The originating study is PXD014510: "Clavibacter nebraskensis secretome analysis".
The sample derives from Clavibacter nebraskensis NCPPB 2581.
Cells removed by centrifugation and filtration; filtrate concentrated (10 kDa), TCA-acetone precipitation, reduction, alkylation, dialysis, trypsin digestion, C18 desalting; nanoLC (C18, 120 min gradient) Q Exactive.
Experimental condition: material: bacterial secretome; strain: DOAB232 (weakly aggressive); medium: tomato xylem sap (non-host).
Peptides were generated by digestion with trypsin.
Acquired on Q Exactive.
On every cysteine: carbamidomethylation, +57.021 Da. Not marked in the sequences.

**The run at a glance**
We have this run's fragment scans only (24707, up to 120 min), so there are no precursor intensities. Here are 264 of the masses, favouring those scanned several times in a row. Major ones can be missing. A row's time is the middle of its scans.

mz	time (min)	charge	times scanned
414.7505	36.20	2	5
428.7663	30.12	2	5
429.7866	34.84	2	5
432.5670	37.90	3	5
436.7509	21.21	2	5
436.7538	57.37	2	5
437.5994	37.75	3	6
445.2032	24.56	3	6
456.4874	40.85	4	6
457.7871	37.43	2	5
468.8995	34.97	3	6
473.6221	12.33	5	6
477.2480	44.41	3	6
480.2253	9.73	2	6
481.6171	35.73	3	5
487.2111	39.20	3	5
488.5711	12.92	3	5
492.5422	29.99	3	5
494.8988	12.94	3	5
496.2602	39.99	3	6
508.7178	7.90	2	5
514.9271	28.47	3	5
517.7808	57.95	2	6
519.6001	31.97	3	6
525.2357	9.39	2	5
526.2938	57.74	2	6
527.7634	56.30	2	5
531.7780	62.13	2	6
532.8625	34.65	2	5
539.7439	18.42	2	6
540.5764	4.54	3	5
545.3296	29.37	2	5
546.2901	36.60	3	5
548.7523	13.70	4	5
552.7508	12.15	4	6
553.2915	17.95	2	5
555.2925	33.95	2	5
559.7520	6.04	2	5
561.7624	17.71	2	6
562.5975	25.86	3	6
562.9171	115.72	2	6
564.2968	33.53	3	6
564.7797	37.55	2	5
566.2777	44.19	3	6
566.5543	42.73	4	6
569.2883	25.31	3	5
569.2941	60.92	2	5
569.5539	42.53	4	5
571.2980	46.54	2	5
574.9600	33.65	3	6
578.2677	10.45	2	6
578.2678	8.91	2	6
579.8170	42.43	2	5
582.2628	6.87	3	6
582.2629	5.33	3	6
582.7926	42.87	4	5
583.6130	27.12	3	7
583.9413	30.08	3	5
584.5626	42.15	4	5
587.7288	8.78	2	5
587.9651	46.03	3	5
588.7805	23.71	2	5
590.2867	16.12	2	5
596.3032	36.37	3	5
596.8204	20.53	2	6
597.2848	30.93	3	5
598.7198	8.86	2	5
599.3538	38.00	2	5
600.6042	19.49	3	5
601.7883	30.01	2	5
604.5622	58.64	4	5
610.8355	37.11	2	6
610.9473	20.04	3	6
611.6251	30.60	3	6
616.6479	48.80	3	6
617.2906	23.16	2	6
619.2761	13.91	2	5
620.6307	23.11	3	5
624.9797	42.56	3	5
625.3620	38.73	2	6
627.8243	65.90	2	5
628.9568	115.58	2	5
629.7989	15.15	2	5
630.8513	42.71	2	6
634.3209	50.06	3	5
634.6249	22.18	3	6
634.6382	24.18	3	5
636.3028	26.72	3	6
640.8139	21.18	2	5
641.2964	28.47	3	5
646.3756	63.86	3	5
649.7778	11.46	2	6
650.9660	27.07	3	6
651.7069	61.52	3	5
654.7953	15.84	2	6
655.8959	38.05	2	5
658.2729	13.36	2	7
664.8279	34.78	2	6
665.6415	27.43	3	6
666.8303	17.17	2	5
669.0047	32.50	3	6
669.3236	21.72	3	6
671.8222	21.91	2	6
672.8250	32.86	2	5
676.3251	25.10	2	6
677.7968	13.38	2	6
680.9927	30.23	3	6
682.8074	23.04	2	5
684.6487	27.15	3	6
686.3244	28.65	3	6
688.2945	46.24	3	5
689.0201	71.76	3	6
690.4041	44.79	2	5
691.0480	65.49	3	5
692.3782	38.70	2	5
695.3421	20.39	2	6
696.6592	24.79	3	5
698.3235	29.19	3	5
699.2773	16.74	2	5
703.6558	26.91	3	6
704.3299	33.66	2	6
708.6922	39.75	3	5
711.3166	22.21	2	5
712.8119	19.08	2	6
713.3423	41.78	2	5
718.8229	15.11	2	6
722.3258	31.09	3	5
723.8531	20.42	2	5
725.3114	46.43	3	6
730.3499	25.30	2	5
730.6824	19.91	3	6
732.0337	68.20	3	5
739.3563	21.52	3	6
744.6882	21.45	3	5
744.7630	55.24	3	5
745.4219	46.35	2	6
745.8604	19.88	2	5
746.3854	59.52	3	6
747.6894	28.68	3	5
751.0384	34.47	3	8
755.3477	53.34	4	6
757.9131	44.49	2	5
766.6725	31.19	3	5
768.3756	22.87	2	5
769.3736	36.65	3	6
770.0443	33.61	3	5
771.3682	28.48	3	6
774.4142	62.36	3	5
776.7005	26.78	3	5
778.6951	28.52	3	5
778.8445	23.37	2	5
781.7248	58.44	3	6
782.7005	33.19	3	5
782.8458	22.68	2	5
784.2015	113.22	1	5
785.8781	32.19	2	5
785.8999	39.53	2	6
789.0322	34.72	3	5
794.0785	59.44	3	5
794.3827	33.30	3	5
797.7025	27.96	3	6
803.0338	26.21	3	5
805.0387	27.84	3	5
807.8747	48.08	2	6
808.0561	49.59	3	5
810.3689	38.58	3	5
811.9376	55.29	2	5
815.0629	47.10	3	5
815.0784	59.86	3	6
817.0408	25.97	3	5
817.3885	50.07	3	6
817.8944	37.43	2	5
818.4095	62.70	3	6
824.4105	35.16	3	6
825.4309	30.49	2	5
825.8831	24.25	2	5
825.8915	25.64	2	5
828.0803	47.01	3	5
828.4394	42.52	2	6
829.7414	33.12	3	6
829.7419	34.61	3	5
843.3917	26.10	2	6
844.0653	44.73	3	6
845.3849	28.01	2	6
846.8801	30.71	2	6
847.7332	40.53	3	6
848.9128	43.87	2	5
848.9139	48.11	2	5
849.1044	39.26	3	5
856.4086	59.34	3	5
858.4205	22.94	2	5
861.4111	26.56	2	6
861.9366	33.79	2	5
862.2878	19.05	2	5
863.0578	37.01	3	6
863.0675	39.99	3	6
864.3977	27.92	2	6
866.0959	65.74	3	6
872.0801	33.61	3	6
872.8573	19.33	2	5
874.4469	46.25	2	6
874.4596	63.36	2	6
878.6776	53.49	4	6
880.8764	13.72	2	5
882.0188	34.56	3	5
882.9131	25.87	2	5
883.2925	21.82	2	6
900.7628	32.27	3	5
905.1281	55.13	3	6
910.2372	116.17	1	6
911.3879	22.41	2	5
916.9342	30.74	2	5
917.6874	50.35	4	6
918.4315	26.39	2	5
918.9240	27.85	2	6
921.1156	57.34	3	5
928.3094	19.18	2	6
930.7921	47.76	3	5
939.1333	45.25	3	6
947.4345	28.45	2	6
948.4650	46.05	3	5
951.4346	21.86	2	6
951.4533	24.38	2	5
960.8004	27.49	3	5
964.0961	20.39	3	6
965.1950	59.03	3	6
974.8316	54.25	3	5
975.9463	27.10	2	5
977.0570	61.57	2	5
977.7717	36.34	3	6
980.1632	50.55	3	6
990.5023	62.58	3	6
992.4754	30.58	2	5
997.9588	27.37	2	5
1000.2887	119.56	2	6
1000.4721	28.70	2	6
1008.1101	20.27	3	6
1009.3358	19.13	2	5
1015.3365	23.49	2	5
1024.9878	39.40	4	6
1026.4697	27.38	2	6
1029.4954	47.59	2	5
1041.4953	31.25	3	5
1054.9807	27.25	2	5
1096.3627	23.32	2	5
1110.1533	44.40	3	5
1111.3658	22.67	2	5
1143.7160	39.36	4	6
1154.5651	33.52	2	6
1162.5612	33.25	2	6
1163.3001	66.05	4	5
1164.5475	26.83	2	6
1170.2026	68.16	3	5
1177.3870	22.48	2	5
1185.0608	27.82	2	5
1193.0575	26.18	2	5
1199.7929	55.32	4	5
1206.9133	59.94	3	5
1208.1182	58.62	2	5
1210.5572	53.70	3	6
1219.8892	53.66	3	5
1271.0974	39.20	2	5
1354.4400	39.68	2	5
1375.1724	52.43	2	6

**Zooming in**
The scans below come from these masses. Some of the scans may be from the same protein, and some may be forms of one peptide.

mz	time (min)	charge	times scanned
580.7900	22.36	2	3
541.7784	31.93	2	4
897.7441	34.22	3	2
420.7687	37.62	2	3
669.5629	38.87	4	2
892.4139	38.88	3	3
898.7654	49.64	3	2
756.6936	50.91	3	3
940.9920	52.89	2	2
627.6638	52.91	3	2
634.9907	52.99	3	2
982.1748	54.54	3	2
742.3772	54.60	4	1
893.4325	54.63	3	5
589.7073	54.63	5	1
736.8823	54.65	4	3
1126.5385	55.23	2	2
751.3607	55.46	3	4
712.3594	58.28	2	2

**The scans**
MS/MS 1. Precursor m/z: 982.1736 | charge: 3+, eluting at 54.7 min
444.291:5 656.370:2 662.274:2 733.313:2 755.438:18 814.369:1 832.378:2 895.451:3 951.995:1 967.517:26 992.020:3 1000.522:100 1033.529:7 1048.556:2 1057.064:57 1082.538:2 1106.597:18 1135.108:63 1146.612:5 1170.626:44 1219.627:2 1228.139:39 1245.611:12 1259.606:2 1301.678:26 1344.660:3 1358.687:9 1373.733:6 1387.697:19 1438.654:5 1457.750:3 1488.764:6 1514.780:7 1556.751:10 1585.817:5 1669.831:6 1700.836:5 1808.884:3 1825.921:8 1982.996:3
Ranked matches:
1. AVGDFDAGVIPISYTTVRDPDVPDVAVR [99%]
Source protein: Secreted protein containg a cellulose-binding domain and an expansin domain (CMN_00144, A0AAI8ZFS2)
Fragment assignments: 444.291 -> y4; 656.370 -> y6; 733.313 -> b8; 755.438 -> y7; 814.369 -> b9-H2O; 832.378 -> b9; 895.451 -> y16++; 951.995 -> y17++; 967.517 -> y9; 1000.522 -> y18++; 1048.556 -> y19-NH3++; 1057.064 -> y19++; 1082.538 -> y10; 1106.597 -> y20++; 1135.108 -> y21++; 1170.626 -> y22++; 1219.627 -> y23-NH3++; 1228.139 -> y23++; 1301.678 -> y24++; 1387.697 -> y26++; 1982.996 -> y18-NH3

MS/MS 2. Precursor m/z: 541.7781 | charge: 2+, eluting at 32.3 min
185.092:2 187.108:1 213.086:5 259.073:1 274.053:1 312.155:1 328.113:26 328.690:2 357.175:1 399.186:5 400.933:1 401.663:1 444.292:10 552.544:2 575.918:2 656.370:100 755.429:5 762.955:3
Ranked matches:
1. DPDVPDVAVR [90%]
Source protein: Secreted protein containg a cellulose-binding domain and an expansin domain (CMN_00144, A0AAI8ZFS2)
Fragment assignments: 185.092 -> a2; 213.086 -> b2; 312.155 -> int(PDV); 328.113 -> b3; 328.690 -> y6++; 444.292 -> y4; 656.370 -> y6

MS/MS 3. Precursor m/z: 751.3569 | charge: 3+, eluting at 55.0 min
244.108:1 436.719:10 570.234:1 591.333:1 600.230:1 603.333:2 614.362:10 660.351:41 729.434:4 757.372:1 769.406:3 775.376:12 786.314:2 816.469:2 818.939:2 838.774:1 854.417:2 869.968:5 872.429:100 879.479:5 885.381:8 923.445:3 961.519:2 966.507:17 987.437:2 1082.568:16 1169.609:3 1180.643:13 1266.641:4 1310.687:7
Ranked matches:
1. TDYGYWVTPSPIPDGPMTVR [90%]
Source protein: Secreted protein containg a cellulose-binding domain and an expansin domain (CMN_00144, A0AAI8ZFS2)
Fragment assignments: 436.719 -> y8++; 570.234 -> int(YGYW); 600.230 -> b5; 603.333 -> y5; 660.351 -> y6; 757.372 -> y7-H2O; 775.376 -> y7; 786.314 -> b6; 854.417 -> y8-H2O; 872.429 -> y8; 885.381 -> b7; 1082.568 -> y10; 1169.609 -> y11; 1266.641 -> y12

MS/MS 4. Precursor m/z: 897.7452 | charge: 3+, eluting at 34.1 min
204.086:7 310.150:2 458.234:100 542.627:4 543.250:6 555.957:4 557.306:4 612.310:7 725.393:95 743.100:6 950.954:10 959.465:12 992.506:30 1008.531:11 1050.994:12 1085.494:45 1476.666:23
Ranked matches:
1. ATHYSLGTGNTIANGNCSM(+15.99)PAVPADR [60%]
Source protein: Secreted protein containg a cellulose-binding domain and an expansin domain (CMN_00144, A0AAI8ZFS2), if the peptide is right
Fragment assignments: 310.150 -> b3; 458.234 -> y4; 543.250 -> b11-H2O++; 557.306 -> y5; 725.393 -> y7; 959.465 -> y9; 1085.494 -> b11-H2O

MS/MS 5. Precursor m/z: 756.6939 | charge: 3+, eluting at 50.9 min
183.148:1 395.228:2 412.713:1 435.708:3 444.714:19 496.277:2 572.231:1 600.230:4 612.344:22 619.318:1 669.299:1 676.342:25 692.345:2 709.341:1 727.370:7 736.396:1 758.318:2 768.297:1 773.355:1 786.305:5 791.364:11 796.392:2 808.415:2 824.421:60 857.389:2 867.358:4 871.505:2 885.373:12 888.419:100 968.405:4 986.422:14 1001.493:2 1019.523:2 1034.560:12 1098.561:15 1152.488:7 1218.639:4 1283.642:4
Compared with scan 3, the neutral mass is about 16.01 Da heavier. The peaks in common include scan 3's b5, b6 and b7. Moved by the same mass, divided by the ion's charge: scan 3's y8++ to 444.714, y10 to 1098.561.
Ranked matches:
1. TDYGYWVTPSPIPDGPM(+15.99)TVR [99%]
Source protein: Secreted protein containg a cellulose-binding domain and an expansin domain (CMN_00144, A0AAI8ZFS2)
Fragment assignments: 395.228 -> int(PSPI); 412.713 -> y8-CH4SO++; 435.708 -> y8-H2O++; 444.714 -> y8++; 572.231 -> a5; 600.230 -> b5; 612.344 -> y6-CH4SO; 619.318 -> y5; 676.342 -> y6; 692.345 -> y13++; 727.370 -> y7-CH4SO; 768.297 -> b6-H2O; 773.355 -> y7-H2O; 786.305 -> b6; 791.364 -> y7; 824.421 -> y8-CH4SO; 867.358 -> b7-H2O; 885.373 -> b7; 888.419 -> y8; 968.405 -> b8-H2O; 986.422 -> b8; 1001.493 -> y9; 1034.560 -> y10-CH4SO; 1098.561 -> y10; 1152.488 -> b10-H2O; 1218.639 -> y12-CH4SO

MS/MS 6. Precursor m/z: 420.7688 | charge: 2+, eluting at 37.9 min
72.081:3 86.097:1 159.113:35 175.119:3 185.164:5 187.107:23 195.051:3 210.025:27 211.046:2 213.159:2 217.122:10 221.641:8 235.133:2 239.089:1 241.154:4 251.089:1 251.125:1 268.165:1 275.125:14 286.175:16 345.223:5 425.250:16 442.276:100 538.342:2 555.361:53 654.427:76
Ranked matches:
1. SVVLPGIR [99%]
Source protein: Secreted protein containg a cellulose-binding domain and an expansin domain (CMN_00144, A0AAI8ZFS2)
Fragment assignments: 72.081 -> imm V; 86.097 -> imm L/I; 159.113 -> a2; 175.119 -> y1; 185.164 -> int(VL-CO); 187.107 -> b2; 213.159 -> int(VL); 221.641 -> y4++; 268.165 -> b3-H2O; 286.175 -> b3; 345.223 -> y3; 425.250 -> y4-NH3; 442.276 -> y4; 555.361 -> y5; 654.427 -> y6

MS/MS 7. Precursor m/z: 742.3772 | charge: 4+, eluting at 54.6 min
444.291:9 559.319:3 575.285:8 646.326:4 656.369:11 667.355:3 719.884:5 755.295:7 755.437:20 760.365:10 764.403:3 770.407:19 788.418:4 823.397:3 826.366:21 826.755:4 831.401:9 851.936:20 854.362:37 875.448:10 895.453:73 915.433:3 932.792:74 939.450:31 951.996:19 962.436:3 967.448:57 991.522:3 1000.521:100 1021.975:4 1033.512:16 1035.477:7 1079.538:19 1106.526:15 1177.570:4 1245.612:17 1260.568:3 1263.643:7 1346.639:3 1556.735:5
Compared with scan 1, the neutral mass is about 21.98 Da heavier. The peaks in common include scan 1's y4, y6, y7, y16++, y17++ and y18++. Shifted by that mass: that scan's b8 to 755.295, b9 to 854.362.
Ranked matches:
1. AVGDFDAGVIPISYTTVRDPDVPDVAVR, carrying a sodium ion in place of a proton (+21.982 Da) at an undetermined site [90%]
Source protein: Secreted protein containg a cellulose-binding domain and an expansin domain (CMN_00144, A0AAI8ZFS2)
Fragment assignments: 444.291 -> y4; 559.319 -> y5; 656.369 -> y6; 667.355 -> y18+++; 719.884 -> y13++; 755.295 -> b8; 755.437 -> y7; 770.407 -> y14++; 826.366 -> a9; 851.936 -> y15++; 854.362 -> b9; 875.448 -> y24+++; 895.453 -> y16++; 932.792 -> y26+++; 939.450 -> a10; 951.996 -> y17++; 967.448 -> b10; 991.522 -> y18-H2O++; 1000.521 -> y18++; 1106.526 -> b21++

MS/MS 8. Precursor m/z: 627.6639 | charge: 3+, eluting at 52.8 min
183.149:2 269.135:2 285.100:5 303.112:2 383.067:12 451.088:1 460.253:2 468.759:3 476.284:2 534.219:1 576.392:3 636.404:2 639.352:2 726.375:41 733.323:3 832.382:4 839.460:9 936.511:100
Ranked matches:
1. AVGDFDAGVIPISYTTVR [90%]
Source protein: Secreted protein containg a cellulose-binding domain and an expansin domain (CMN_00144, A0AAI8ZFS2)
Fragment assignments: 468.759 -> y8++; 476.284 -> y4; 639.352 -> y5; 726.375 -> y6; 832.382 -> b9; 839.460 -> y7; 936.511 -> y8

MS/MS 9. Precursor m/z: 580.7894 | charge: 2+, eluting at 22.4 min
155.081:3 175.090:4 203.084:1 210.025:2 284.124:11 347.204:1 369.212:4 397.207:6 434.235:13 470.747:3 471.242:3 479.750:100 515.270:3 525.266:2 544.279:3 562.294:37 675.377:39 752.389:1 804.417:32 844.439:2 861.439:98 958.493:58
Ranked matches:
1. MAPGEIQSTAR [99%]
Source protein: Secreted protein containg a cellulose-binding domain and an expansin domain (CMN_00144, A0AAI8ZFS2)
Fragment assignments: 155.081 -> int(PG); 175.090 -> a2; 203.084 -> b2; 284.124 -> int(PGE); 347.204 -> y3; 397.207 -> int(PGEI); 434.235 -> y4; 470.747 -> y9-H2O++; 479.750 -> y9++; 515.270 -> y10++; 525.266 -> int(PGEIQ); 544.279 -> y5-H2O; 562.294 -> y5; 675.377 -> y6; 804.417 -> y7; 861.439 -> y8; 958.493 -> y9

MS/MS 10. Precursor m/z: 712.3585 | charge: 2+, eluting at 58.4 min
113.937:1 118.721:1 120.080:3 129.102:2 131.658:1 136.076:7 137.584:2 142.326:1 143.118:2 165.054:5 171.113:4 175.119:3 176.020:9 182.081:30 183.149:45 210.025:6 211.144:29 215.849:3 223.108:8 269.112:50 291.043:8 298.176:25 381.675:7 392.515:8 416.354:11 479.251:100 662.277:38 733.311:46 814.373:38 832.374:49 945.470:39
Against scan 8, this peptide measures about 457.27 Da lighter. The peaks in common include scan 8's b9. Moved by the same mass: that scan's y5 to 182.081 (y1 here), y6 to 269.112 (y2 here), y8 to 479.251 (y4 here).
Ranked matches:
1. AVGDFDAGVIPISY [90%]
Source protein: Secreted protein containg a cellulose-binding domain and an expansin domain (CMN_00144, A0AAI8ZFS2)
Fragment assignments: 120.080 -> imm F; 136.076 -> imm Y; 143.118 -> a2; 171.113 -> b2; 182.081 -> y1; 183.149 -> int(IP-CO); 211.144 -> int(IP); 269.112 -> y2; 298.176 -> int(PIS); 479.251 -> y4; 733.311 -> b8; 814.373 -> b9-H2O; 832.374 -> b9; 945.470 -> b10

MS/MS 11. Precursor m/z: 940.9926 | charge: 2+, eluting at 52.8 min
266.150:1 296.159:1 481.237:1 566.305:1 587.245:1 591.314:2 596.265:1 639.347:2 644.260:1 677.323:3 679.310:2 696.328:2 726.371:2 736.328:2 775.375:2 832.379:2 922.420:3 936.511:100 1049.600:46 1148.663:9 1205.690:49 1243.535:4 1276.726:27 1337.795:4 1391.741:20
Same neutral mass as scan 8, in a different charge state and at about the same time. The peaks in common include scan 8's b9, y5, y6 and y8.
Ranked matches:
1. AVGDFDAGVIPISYTTVR [90%]
Source protein: Secreted protein containg a cellulose-binding domain and an expansin domain (CMN_00144, A0AAI8ZFS2)
Fragment assignments: 587.245 -> b6-H2O; 639.347 -> y5; 726.371 -> y6; 832.379 -> b9; 936.511 -> y8; 1049.600 -> y9; 1148.663 -> y10; 1205.690 -> y11; 1276.726 -> y12; 1391.741 -> y13

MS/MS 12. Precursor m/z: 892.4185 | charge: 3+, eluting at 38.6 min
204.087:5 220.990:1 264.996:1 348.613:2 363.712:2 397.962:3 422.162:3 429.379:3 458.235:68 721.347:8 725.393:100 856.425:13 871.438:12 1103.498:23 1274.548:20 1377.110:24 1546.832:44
Ranked matches:
1. ATHYSLGTGNTIANGNCSMPAVPADR [60%]
Source protein: Secreted protein containg a cellulose-binding domain and an expansin domain (CMN_00144, A0AAI8ZFS2), if the peptide is right
Fragment assignments: 458.235 -> y4; 725.393 -> y7; 856.425 -> y8; 1103.498 -> b11; 1274.548 -> y12

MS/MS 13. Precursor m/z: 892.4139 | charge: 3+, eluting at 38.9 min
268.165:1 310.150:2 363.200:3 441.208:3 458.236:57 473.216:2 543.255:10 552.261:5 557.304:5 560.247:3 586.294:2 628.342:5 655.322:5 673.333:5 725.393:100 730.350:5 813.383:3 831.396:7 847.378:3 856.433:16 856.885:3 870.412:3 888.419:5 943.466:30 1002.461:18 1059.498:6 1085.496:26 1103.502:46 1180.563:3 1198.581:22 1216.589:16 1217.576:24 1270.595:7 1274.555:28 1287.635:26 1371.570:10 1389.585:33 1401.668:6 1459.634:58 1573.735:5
Ranked matches:
1. ATHYSLGTGNTIANGNCSMPAVPADR [99%]
Source protein: Secreted protein containg a cellulose-binding domain and an expansin domain (CMN_00144, A0AAI8ZFS2)
Fragment assignments: 268.165 -> int(PAV); 310.150 -> b3; 363.200 -> y7++; 441.208 -> y4-NH3; 458.236 -> y4; 473.216 -> b4; 543.255 -> b11-H2O++; 552.261 -> b11++; 557.304 -> y5; 560.247 -> b5; 628.342 -> y6; 655.322 -> b6-H2O; 673.333 -> b6; 725.393 -> y7; 730.350 -> b7; 813.383 -> b8-H2O; 831.396 -> b8; 856.433 -> y8; 870.412 -> b9-H2O; 888.419 -> b9; 943.466 -> y9; 1002.461 -> b10; 1085.496 -> b11-H2O; 1103.502 -> b11; 1198.581 -> b12-H2O; 1216.589 -> b12; 1270.595 -> b13-NH3; 1274.555 -> y12; 1287.635 -> b13; 1371.570 -> y13-NH3; 1401.668 -> b14; 1459.634 -> y14

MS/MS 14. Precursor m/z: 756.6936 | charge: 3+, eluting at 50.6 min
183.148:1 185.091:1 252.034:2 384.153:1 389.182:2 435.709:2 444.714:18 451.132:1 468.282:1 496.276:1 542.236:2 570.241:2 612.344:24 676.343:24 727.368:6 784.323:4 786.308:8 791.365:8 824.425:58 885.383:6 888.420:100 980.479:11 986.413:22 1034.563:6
The same precursor as scan 5 and at about the same time. Recurring here: scan 5's b6, b7, b8, y6, y7, y8 and y8++.
Ranked matches:
1. TDYGYWVTPSPIPDGPM(+15.99)TVR [90%]
Source protein: Secreted protein containg a cellulose-binding domain and an expansin domain (CMN_00144, A0AAI8ZFS2)
Fragment assignments: 185.091 -> int(PS); 384.153 -> int(YGY); 435.709 -> y8-H2O++; 444.714 -> y8++; 612.344 -> y6-CH4SO; 676.343 -> y6; 727.368 -> y7-CH4SO; 786.308 -> b6; 791.365 -> y7; 824.425 -> y8-CH4SO; 885.383 -> b7; 888.420 -> y8; 986.413 -> b8; 1034.563 -> y10-CH4SO

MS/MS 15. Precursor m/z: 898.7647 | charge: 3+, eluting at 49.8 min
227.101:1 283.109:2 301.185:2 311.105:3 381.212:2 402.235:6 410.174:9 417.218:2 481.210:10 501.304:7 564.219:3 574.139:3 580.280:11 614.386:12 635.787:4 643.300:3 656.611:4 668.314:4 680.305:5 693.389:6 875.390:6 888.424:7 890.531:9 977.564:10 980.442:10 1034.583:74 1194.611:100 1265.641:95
Ranked matches:
1. M(+15.99)YVAVSSPEYSGAAACGSYLLVTGPK [99%]
Source protein: Secreted protein containg a cellulose-binding domain and an expansin domain (CMN_00144, A0AAI8ZFS2)
Fragment assignments: 227.101 -> int(PE); 283.109 -> a2; 301.185 -> y3; 311.105 -> b2; 402.235 -> y4; 410.174 -> b3; 481.210 -> b4; 501.304 -> y5; 580.280 -> b5; 614.386 -> y6; 890.531 -> y8; 977.564 -> y9; 980.442 -> b9; 1034.583 -> y10; 1194.611 -> y11; 1265.641 -> y12

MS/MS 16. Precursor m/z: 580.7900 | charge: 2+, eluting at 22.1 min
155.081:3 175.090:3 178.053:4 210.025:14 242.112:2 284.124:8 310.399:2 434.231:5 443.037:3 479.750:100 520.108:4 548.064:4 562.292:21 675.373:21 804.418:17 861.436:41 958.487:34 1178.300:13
The same precursor as scan 9 and at about the same time. Recurring here: scan 9's y4, y5, y6, y7, y8, y9 and y9++.
Ranked matches:
1. MAPGEIQSTAR [99%]
Source protein: Secreted protein containg a cellulose-binding domain and an expansin domain (CMN_00144, A0AAI8ZFS2)
Fragment assignments: 155.081 -> int(PG); 175.090 -> a2; 284.124 -> int(PGE); 434.231 -> y4; 479.750 -> y9++; 562.292 -> y5; 675.373 -> y6; 804.418 -> y7; 861.436 -> y8; 958.487 -> y9

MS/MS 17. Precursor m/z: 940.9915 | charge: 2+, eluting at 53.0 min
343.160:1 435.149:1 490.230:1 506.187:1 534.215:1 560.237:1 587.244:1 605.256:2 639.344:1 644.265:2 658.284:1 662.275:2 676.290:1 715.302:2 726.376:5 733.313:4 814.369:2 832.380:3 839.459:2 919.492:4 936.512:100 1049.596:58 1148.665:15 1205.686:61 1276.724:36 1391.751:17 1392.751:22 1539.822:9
Same neutral mass as scan 8, at another charge and at about the same time. The peaks in common include scan 8's b9, y5, y6, y7 and y8.
Ranked matches:
1. AVGDFDAGVIPISYTTVR [99%]
Source protein: Secreted protein containg a cellulose-binding domain and an expansin domain (CMN_00144, A0AAI8ZFS2)
Fragment assignments: 343.160 -> b4; 435.149 -> int(GDFD); 490.230 -> b5; 587.244 -> b6-H2O; 605.256 -> b6; 639.344 -> y5; 658.284 -> b7-H2O; 676.290 -> b7; 715.302 -> b8-H2O; 726.376 -> y6; 733.313 -> b8; 814.369 -> b9-H2O; 832.380 -> b9; 839.459 -> y7; 919.492 -> y8-NH3; 936.512 -> y8; 1049.596 -> y9; 1148.665 -> y10; 1205.686 -> y11; 1276.724 -> y12; 1391.751 -> y13; 1392.751 -> y13 iso1

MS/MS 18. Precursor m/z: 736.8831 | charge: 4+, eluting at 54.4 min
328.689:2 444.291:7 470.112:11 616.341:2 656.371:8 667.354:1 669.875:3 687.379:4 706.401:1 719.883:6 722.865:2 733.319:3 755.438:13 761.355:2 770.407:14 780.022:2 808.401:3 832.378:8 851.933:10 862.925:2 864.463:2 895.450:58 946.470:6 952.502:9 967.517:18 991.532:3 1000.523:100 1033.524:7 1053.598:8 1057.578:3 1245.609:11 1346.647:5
The same neutral mass as scan 1, in a different charge state and at about the same time. Shared peaks include scan 1's b8, b9, y4, y6, y7, y9, y16++ and y18++.
Ranked matches:
1. AVGDFDAGVIPISYTTVRDPDVPDVAVR [90%]
Source protein: Secreted protein containg a cellulose-binding domain and an expansin domain (CMN_00144, A0AAI8ZFS2)
Fragment assignments: 328.689 -> y6++; 444.291 -> y4; 656.371 -> y6; 667.354 -> y18+++; 719.883 -> y13++; 733.319 -> b8; 755.438 -> y7; 770.407 -> y14++; 832.378 -> b9; 851.933 -> y15++; 895.450 -> y16++; 967.517 -> y9; 1000.523 -> y18++

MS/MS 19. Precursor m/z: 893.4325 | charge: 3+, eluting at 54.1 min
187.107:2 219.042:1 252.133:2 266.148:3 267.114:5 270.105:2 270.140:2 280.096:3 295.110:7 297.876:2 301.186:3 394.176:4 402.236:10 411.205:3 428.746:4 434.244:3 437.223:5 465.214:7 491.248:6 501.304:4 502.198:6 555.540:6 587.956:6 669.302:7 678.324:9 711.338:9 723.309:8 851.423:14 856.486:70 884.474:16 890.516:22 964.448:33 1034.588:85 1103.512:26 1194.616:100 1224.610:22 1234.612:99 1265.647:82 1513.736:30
Relative to scan 15, this peptide measures about 16.00 Da lighter. Recurring here: that scan's y3, y4, y5, y10, y11 and y12. Shifted by that mass: that scan's b2 to 295.110, b3 to 394.176, b4 to 465.214, b9 to 964.448.
Ranked matches:
1. MYVAVSSPEYSGAAACGSYLLVTGPK [90%]
Source protein: Secreted protein containg a cellulose-binding domain and an expansin domain (CMN_00144, A0AAI8ZFS2)
Fragment assignments: 187.107 -> int(VS); 267.114 -> a2; 295.110 -> b2; 301.186 -> y3; 394.176 -> b3; 402.236 -> y4; 437.223 -> a4; 465.214 -> b4; 501.304 -> y5; 964.448 -> b9; 1034.588 -> y10; 1194.616 -> y11; 1265.647 -> y12

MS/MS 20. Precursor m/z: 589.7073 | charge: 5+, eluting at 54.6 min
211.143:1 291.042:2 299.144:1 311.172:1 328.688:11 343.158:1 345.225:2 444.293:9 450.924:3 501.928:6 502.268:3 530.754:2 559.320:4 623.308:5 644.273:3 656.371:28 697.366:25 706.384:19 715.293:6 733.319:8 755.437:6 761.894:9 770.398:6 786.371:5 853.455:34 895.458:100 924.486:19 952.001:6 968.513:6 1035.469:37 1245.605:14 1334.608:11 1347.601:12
Same neutral mass as scan 1, in a different charge state and at about the same time. The peaks in common include scan 1's b8, y4, y6, y7, y16++ and y17++.
Ranked matches:
1. AVGDFDAGVIPISYTTVRDPDVPDVAVR [90%]
Source protein: Secreted protein containg a cellulose-binding domain and an expansin domain (CMN_00144, A0AAI8ZFS2)
Fragment assignments: 211.143 -> int(IP); 328.688 -> y6++; 343.158 -> b4; 345.225 -> y3; 444.293 -> y4; 559.320 -> y5; 656.371 -> y6; 715.293 -> b8-H2O; 733.319 -> b8; 755.437 -> y7; 761.894 -> y14-NH3++; 770.398 -> y14++; 853.455 -> y8-NH3; 895.458 -> y16++; 952.001 -> y17++

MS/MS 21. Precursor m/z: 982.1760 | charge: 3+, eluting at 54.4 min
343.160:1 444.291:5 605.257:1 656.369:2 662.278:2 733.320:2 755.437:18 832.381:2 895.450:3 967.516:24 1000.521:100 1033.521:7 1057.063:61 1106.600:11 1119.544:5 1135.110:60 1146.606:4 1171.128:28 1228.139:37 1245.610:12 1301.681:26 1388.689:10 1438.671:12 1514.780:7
The same neutral mass as scan 18, at another charge and at about the same time. The peaks in common include that scan's b9, y4, y6, y7, y9, y16++ and y18++.
Ranked matches:
1. AVGDFDAGVIPISYTTVRDPDVPDVAVR [90%]
Source protein: Secreted protein containg a cellulose-binding domain and an expansin domain (CMN_00144, A0AAI8ZFS2)
Fragment assignments: 343.160 -> b4; 444.291 -> y4; 605.257 -> b6; 656.369 -> y6; 755.437 -> y7; 832.381 -> b9; 895.450 -> y16++; 967.516 -> y9; 1000.521 -> y18++; 1057.063 -> y19++; 1106.600 -> y20++; 1135.110 -> y21++; 1228.139 -> y23++; 1301.681 -> y24++

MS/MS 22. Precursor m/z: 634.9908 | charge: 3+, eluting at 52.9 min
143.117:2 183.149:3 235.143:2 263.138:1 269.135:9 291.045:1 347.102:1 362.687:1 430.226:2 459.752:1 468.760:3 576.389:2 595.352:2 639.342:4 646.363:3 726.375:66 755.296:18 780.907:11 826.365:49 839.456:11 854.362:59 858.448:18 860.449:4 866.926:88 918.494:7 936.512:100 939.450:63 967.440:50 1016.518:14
Ranked matches:
1. AVGDFDAGVIPISYTTVR with a sodium ion in place of a proton (+21.982 Da); the site is not settled [40%]
Source protein: Secreted protein containg a cellulose-binding domain and an expansin domain (CMN_00144, A0AAI8ZFS2), if the peptide is right
Fragment assignments: 143.117 -> a2; 459.752 -> y8-H2O++; 468.760 -> y8++; 639.342 -> y5; 726.375 -> y6; 755.296 -> b8; 780.907 -> y14++; 826.365 -> a9; 839.456 -> y7; 854.362 -> b9; 866.926 -> y16++; 918.494 -> y8-H2O; 936.512 -> y8; 939.450 -> a10; 967.440 -> b10

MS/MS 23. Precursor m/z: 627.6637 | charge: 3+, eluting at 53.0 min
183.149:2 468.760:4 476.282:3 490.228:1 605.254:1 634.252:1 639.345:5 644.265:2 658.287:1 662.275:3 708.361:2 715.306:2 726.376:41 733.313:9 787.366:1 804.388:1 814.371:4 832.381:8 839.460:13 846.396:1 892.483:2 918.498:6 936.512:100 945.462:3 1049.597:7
Same precursor as scan 8 and at about the same time. Shared peaks include that scan's b9, y4, y5, y6, y7, y8 and y8++.
Ranked matches:
1. AVGDFDAGVIPISYTTVR [98%]
Source protein: Secreted protein containg a cellulose-binding domain and an expansin domain (CMN_00144, A0AAI8ZFS2)
Fragment assignments: 468.760 -> y8++; 476.282 -> y4; 490.228 -> b5; 605.254 -> b6; 639.345 -> y5; 658.287 -> b7-H2O; 708.361 -> y6-H2O; 715.306 -> b8-H2O; 726.376 -> y6; 733.313 -> b8; 804.388 -> a9; 814.371 -> b9-H2O; 832.381 -> b9; 839.460 -> y7; 918.498 -> y8-H2O; 936.512 -> y8; 945.462 -> b10; 1049.597 -> y9

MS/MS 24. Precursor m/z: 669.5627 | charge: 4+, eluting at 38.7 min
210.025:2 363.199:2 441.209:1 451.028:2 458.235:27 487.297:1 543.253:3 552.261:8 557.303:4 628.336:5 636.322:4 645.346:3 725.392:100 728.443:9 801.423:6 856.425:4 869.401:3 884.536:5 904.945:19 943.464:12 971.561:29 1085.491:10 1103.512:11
The same neutral mass as scan 13, in a different charge state and at about the same time. The peaks in common include scan 13's b11++, y4, y5, y6, y7, y7++, y8 and y9.
Ranked matches:
1. ATHYSLGTGNTIANGNCSMPAVPADR [90%]
Source protein: Secreted protein containg a cellulose-binding domain and an expansin domain (CMN_00144, A0AAI8ZFS2)
Fragment assignments: 363.199 -> y7++; 441.209 -> y4-NH3; 458.235 -> y4; 543.253 -> b11-H2O++; 552.261 -> b11++; 557.303 -> y5; 628.336 -> y6; 725.392 -> y7; 856.425 -> y8; 943.464 -> y9; 1085.491 -> b11-H2O; 1103.512 -> b11

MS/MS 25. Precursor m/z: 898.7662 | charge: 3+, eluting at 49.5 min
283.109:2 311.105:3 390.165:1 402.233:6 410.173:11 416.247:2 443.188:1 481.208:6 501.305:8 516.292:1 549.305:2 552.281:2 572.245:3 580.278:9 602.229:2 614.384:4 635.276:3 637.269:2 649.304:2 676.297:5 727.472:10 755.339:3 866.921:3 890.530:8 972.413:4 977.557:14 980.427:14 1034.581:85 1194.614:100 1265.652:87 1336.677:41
Same precursor as scan 15 and at about the same time. Recurring here: scan 15's y4, y5, y6, y8, y9, y10, y11 and y12.
Ranked matches:
1. M(+15.99)YVAVSSPEYSGAAACGSYLLVTGPK [99%]
Source protein: Secreted protein containg a cellulose-binding domain and an expansin domain (CMN_00144, A0AAI8ZFS2)
Fragment assignments: 283.109 -> a2; 311.105 -> b2; 390.165 -> int(PEY); 402.233 -> y4; 410.173 -> b3; 481.208 -> b4; 501.305 -> y5; 552.281 -> a5; 580.278 -> b5; 614.384 -> y6; 649.304 -> b6-H2O; 727.472 -> y7; 890.530 -> y8; 977.557 -> y9; 980.427 -> b9; 1034.581 -> y10; 1194.614 -> y11; 1265.652 -> y12; 1336.677 -> y13

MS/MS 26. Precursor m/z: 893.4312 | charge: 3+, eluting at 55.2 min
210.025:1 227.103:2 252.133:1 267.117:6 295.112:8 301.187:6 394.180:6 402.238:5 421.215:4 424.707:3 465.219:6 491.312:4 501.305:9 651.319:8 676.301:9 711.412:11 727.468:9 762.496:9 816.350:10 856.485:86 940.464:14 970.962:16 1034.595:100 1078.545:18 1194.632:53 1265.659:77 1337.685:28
Same precursor as scan 19. Recurring here: scan 19's b3, b4, y3, y4, y5, y10, y11 and y12.
Ranked matches:
1. MYVAVSSPEYSGAAACGSYLLVTGPK [90%]
Source protein: Secreted protein containg a cellulose-binding domain and an expansin domain (CMN_00144, A0AAI8ZFS2)
Fragment assignments: 227.103 -> int(PE); 267.117 -> a2; 295.112 -> b2; 301.187 -> y3; 394.180 -> b3; 402.238 -> y4; 465.219 -> b4; 501.305 -> y5; 651.319 -> b6; 727.468 -> y7; 1034.595 -> y10; 1194.632 -> y11; 1265.659 -> y12

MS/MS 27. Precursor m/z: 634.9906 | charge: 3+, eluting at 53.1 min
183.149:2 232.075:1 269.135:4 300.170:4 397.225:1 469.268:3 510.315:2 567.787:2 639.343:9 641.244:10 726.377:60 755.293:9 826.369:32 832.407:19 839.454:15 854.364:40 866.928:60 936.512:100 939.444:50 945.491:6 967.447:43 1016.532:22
Ranked matches:
1. AVGDFDAGVIPISYTTVR + a sodium ion in place of a proton (+21.982 Da) (site open) [40%]
Source protein: Secreted protein containg a cellulose-binding domain and an expansin domain (CMN_00144, A0AAI8ZFS2), if the peptide is right
Fragment assignments: 639.343 -> y5; 726.377 -> y6; 755.293 -> b8; 826.369 -> a9; 839.454 -> y7; 854.364 -> b9; 866.928 -> y16++; 936.512 -> y8; 967.447 -> b10

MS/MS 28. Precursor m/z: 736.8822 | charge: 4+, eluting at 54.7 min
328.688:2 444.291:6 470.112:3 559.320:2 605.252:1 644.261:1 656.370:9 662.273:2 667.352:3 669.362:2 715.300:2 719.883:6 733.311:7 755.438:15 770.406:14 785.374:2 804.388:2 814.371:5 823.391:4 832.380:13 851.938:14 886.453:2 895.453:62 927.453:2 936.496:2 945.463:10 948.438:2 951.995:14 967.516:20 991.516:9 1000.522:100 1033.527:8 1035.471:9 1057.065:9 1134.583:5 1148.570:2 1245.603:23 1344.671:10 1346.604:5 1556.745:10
Same neutral mass as scan 20, in a different charge state and at about the same time. Shared peaks include that scan's y4, y5, y6, y6++, y7, y14++, y16++ and y17++.
Ranked matches:
1. AVGDFDAGVIPISYTTVRDPDVPDVAVR [98%]
Source protein: Secreted protein containg a cellulose-binding domain and an expansin domain (CMN_00144, A0AAI8ZFS2)
Fragment assignments: 328.688 -> y6++; 444.291 -> y4; 559.320 -> y5; 605.252 -> b6; 656.370 -> y6; 667.352 -> y18+++; 669.362 -> y12++; 715.300 -> b8-H2O; 719.883 -> y13++; 733.311 -> b8; 755.438 -> y7; 770.406 -> y14++; 804.388 -> a9; 814.371 -> b9-H2O; 832.380 -> b9; 851.938 -> y15++; 886.453 -> y16-H2O++; 895.453 -> y16++; 927.453 -> b10-H2O; 945.463 -> b10; 951.995 -> y17++; 967.516 -> y9; 991.516 -> y18-H2O++; 1000.522 -> y18++; 1057.065 -> y19++

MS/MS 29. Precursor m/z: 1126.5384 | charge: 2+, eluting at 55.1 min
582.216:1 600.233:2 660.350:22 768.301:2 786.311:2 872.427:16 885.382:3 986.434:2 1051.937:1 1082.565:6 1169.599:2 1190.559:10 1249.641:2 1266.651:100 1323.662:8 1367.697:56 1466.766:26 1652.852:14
The same neutral mass as scan 3, at another charge and at about the same time. The peaks in common include scan 3's b5, b6, b7, y6, y8, y10, y11 and y12.
Ranked matches:
1. TDYGYWVTPSPIPDGPMTVR [90%]
Source protein: Secreted protein containg a cellulose-binding domain and an expansin domain (CMN_00144, A0AAI8ZFS2)
Fragment assignments: 582.216 -> b5-H2O; 600.233 -> b5; 660.350 -> y6; 768.301 -> b6-H2O; 786.311 -> b6; 872.427 -> y8; 885.382 -> b7; 986.434 -> b8; 1082.565 -> y10; 1169.599 -> y11; 1249.641 -> y12-NH3; 1266.651 -> y12; 1367.697 -> y13; 1466.766 -> y14; 1652.852 -> y15

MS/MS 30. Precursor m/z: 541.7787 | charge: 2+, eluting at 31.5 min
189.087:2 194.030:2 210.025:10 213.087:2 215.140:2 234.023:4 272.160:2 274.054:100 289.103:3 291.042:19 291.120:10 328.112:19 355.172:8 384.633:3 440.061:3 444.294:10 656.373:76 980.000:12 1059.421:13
The same precursor as scan 2. The peaks in common include scan 2's b2, b3, y4 and y6.
Ranked matches:
1. DPDVPDVAVR [90%]
Source protein: Secreted protein containg a cellulose-binding domain and an expansin domain (CMN_00144, A0AAI8ZFS2)
Fragment assignments: 213.087 -> b2; 328.112 -> b3; 444.294 -> y4; 656.373 -> y6

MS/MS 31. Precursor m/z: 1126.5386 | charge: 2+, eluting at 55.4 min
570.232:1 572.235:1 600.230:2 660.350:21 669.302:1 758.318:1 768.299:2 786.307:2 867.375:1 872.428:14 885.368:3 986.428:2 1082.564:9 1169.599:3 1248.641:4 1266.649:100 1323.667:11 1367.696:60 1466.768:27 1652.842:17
The same precursor as scan 29 and at about the same time. The peaks in common include scan 29's y6, y8, y10, y11, y12, y13, y14 and y15.
Ranked matches:
1. TDYGYWVTPSPIPDGPMTVR [90%]
Source protein: Secreted protein containg a cellulose-binding domain and an expansin domain (CMN_00144, A0AAI8ZFS2)
Fragment assignments: 570.232 -> int(YGYW); 572.235 -> a5; 600.230 -> b5; 660.350 -> y6; 758.318 -> a6; 768.299 -> b6-H2O; 786.307 -> b6; 867.375 -> b7-H2O; 872.428 -> y8; 885.368 -> b7; 986.428 -> b8; 1082.564 -> y10; 1169.599 -> y11; 1248.641 -> y12-H2O; 1266.649 -> y12; 1367.696 -> y13; 1466.768 -> y14; 1652.842 -> y15

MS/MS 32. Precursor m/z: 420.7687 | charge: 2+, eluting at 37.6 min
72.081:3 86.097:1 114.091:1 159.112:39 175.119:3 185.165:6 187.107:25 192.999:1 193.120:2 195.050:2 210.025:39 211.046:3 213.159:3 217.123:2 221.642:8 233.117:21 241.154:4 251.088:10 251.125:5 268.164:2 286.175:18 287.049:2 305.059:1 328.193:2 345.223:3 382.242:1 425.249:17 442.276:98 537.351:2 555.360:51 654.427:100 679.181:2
The same precursor as scan 6 and at about the same time. Recurring here: that scan's b2, b3, y1, y3, y4, y4++, y5 and y6.
Ranked matches:
1. SVVLPGIR [99%]
Source protein: Secreted protein containg a cellulose-binding domain and an expansin domain (CMN_00144, A0AAI8ZFS2)
Fragment assignments: 72.081 -> imm V; 86.097 -> imm L/I; 159.112 -> a2; 175.119 -> y1; 185.165 -> int(VL-CO); 187.107 -> b2; 213.159 -> int(VL); 221.642 -> y4++; 268.164 -> b3-H2O; 286.175 -> b3; 328.193 -> y3-NH3; 345.223 -> y3; 425.249 -> y4-NH3; 442.276 -> y4; 555.360 -> y5; 654.427 -> y6

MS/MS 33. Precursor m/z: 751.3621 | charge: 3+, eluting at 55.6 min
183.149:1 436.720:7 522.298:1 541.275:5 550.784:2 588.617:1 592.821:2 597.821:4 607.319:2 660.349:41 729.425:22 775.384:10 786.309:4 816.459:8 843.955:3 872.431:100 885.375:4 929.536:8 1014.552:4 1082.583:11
Same neutral mass as scan 31, in a different charge state and at about the same time. Shared peaks include that scan's b6, b7, y6, y8 and y10.
Ranked matches:
1. TDYGYWVTPSPIPDGPMTVR [90%]
Source protein: Secreted protein containg a cellulose-binding domain and an expansin domain (CMN_00144, A0AAI8ZFS2)
Fragment assignments: 436.720 -> y8++; 660.349 -> y6; 775.384 -> y7; 786.309 -> b6; 872.431 -> y8; 885.375 -> b7; 1082.583 -> y10

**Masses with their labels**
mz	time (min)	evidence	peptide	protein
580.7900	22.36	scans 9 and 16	MAPGEIQSTAR	Secreted protein containg a cellulose-binding domain and an expansin domain (A0AAI8ZFS2)
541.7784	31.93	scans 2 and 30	DPDVPDVAVR	Secreted protein containg a cellulose-binding domain and an expansin domain (A0AAI8ZFS2)
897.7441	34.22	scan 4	ATHYSLGTGNTIANGNCSM(+15.99)PAVPADR (uncertain)	Secreted protein containg a cellulose-binding domain and an expansin domain (A0AAI8ZFS2), if the peptide is right
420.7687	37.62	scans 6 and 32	SVVLPGIR	Secreted protein containg a cellulose-binding domain and an expansin domain (A0AAI8ZFS2)
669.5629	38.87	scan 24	ATHYSLGTGNTIANGNCSMPAVPADR	Secreted protein containg a cellulose-binding domain and an expansin domain (A0AAI8ZFS2)
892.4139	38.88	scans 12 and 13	ATHYSLGTGNTIANGNCSMPAVPADR	Secreted protein containg a cellulose-binding domain and an expansin domain (A0AAI8ZFS2)
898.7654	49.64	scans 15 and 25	M(+15.99)YVAVSSPEYSGAAACGSYLLVTGPK	Secreted protein containg a cellulose-binding domain and an expansin domain (A0AAI8ZFS2)
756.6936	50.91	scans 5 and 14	TDYGYWVTPSPIPDGPM(+15.99)TVR	Secreted protein containg a cellulose-binding domain and an expansin domain (A0AAI8ZFS2)
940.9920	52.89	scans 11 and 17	AVGDFDAGVIPISYTTVR	Secreted protein containg a cellulose-binding domain and an expansin domain (A0AAI8ZFS2)
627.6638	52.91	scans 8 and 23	AVGDFDAGVIPISYTTVR	Secreted protein containg a cellulose-binding domain and an expansin domain (A0AAI8ZFS2)
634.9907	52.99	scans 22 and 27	AVGDFDAGVIPISYTTVR and a sodium ion in place of a proton (+21.982 Da), position not fixed by the fragments (only a guess)	Secreted protein containg a cellulose-binding domain and an expansin domain (A0AAI8ZFS2), if the peptide is right
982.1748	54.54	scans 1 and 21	AVGDFDAGVIPISYTTVRDPDVPDVAVR	Secreted protein containg a cellulose-binding domain and an expansin domain (A0AAI8ZFS2)
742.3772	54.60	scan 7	AVGDFDAGVIPISYTTVRDPDVPDVAVR + a sodium ion in place of a proton (+21.982 Da) (site open)	Secreted protein containg a cellulose-binding domain and an expansin domain (A0AAI8ZFS2)
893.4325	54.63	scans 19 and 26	MYVAVSSPEYSGAAACGSYLLVTGPK	Secreted protein containg a cellulose-binding domain and an expansin domain (A0AAI8ZFS2)
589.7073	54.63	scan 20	AVGDFDAGVIPISYTTVRDPDVPDVAVR	Secreted protein containg a cellulose-binding domain and an expansin domain (A0AAI8ZFS2)
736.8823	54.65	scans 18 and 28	AVGDFDAGVIPISYTTVRDPDVPDVAVR	Secreted protein containg a cellulose-binding domain and an expansin domain (A0AAI8ZFS2)
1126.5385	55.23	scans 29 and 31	TDYGYWVTPSPIPDGPMTVR	Secreted protein containg a cellulose-binding domain and an expansin domain (A0AAI8ZFS2)
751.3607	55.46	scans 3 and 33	TDYGYWVTPSPIPDGPMTVR	Secreted protein containg a cellulose-binding domain and an expansin domain (A0AAI8ZFS2)
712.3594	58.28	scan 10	AVGDFDAGVIPISY	Secreted protein containg a cellulose-binding domain and an expansin domain (A0AAI8ZFS2)

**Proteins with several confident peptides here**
- Scans 1, 2, 3, 5, 6, 7, 8, 9, 10, 11, 13, 14, 15, 16, 17, 18, 19, 20, 21, 23, 24, 25, 26, 28, 29, 30, 31, 32 and 33: 9 peptides of Secreted protein containg a cellulose-binding domain and an expansin domain (CMN_00144, A0AAI8ZFS2). These scans cover residues 165-216, 244-271, 309-328 and 336-354 of its 360 residues. Scans 4, 12, 22 and 27 may belong here too.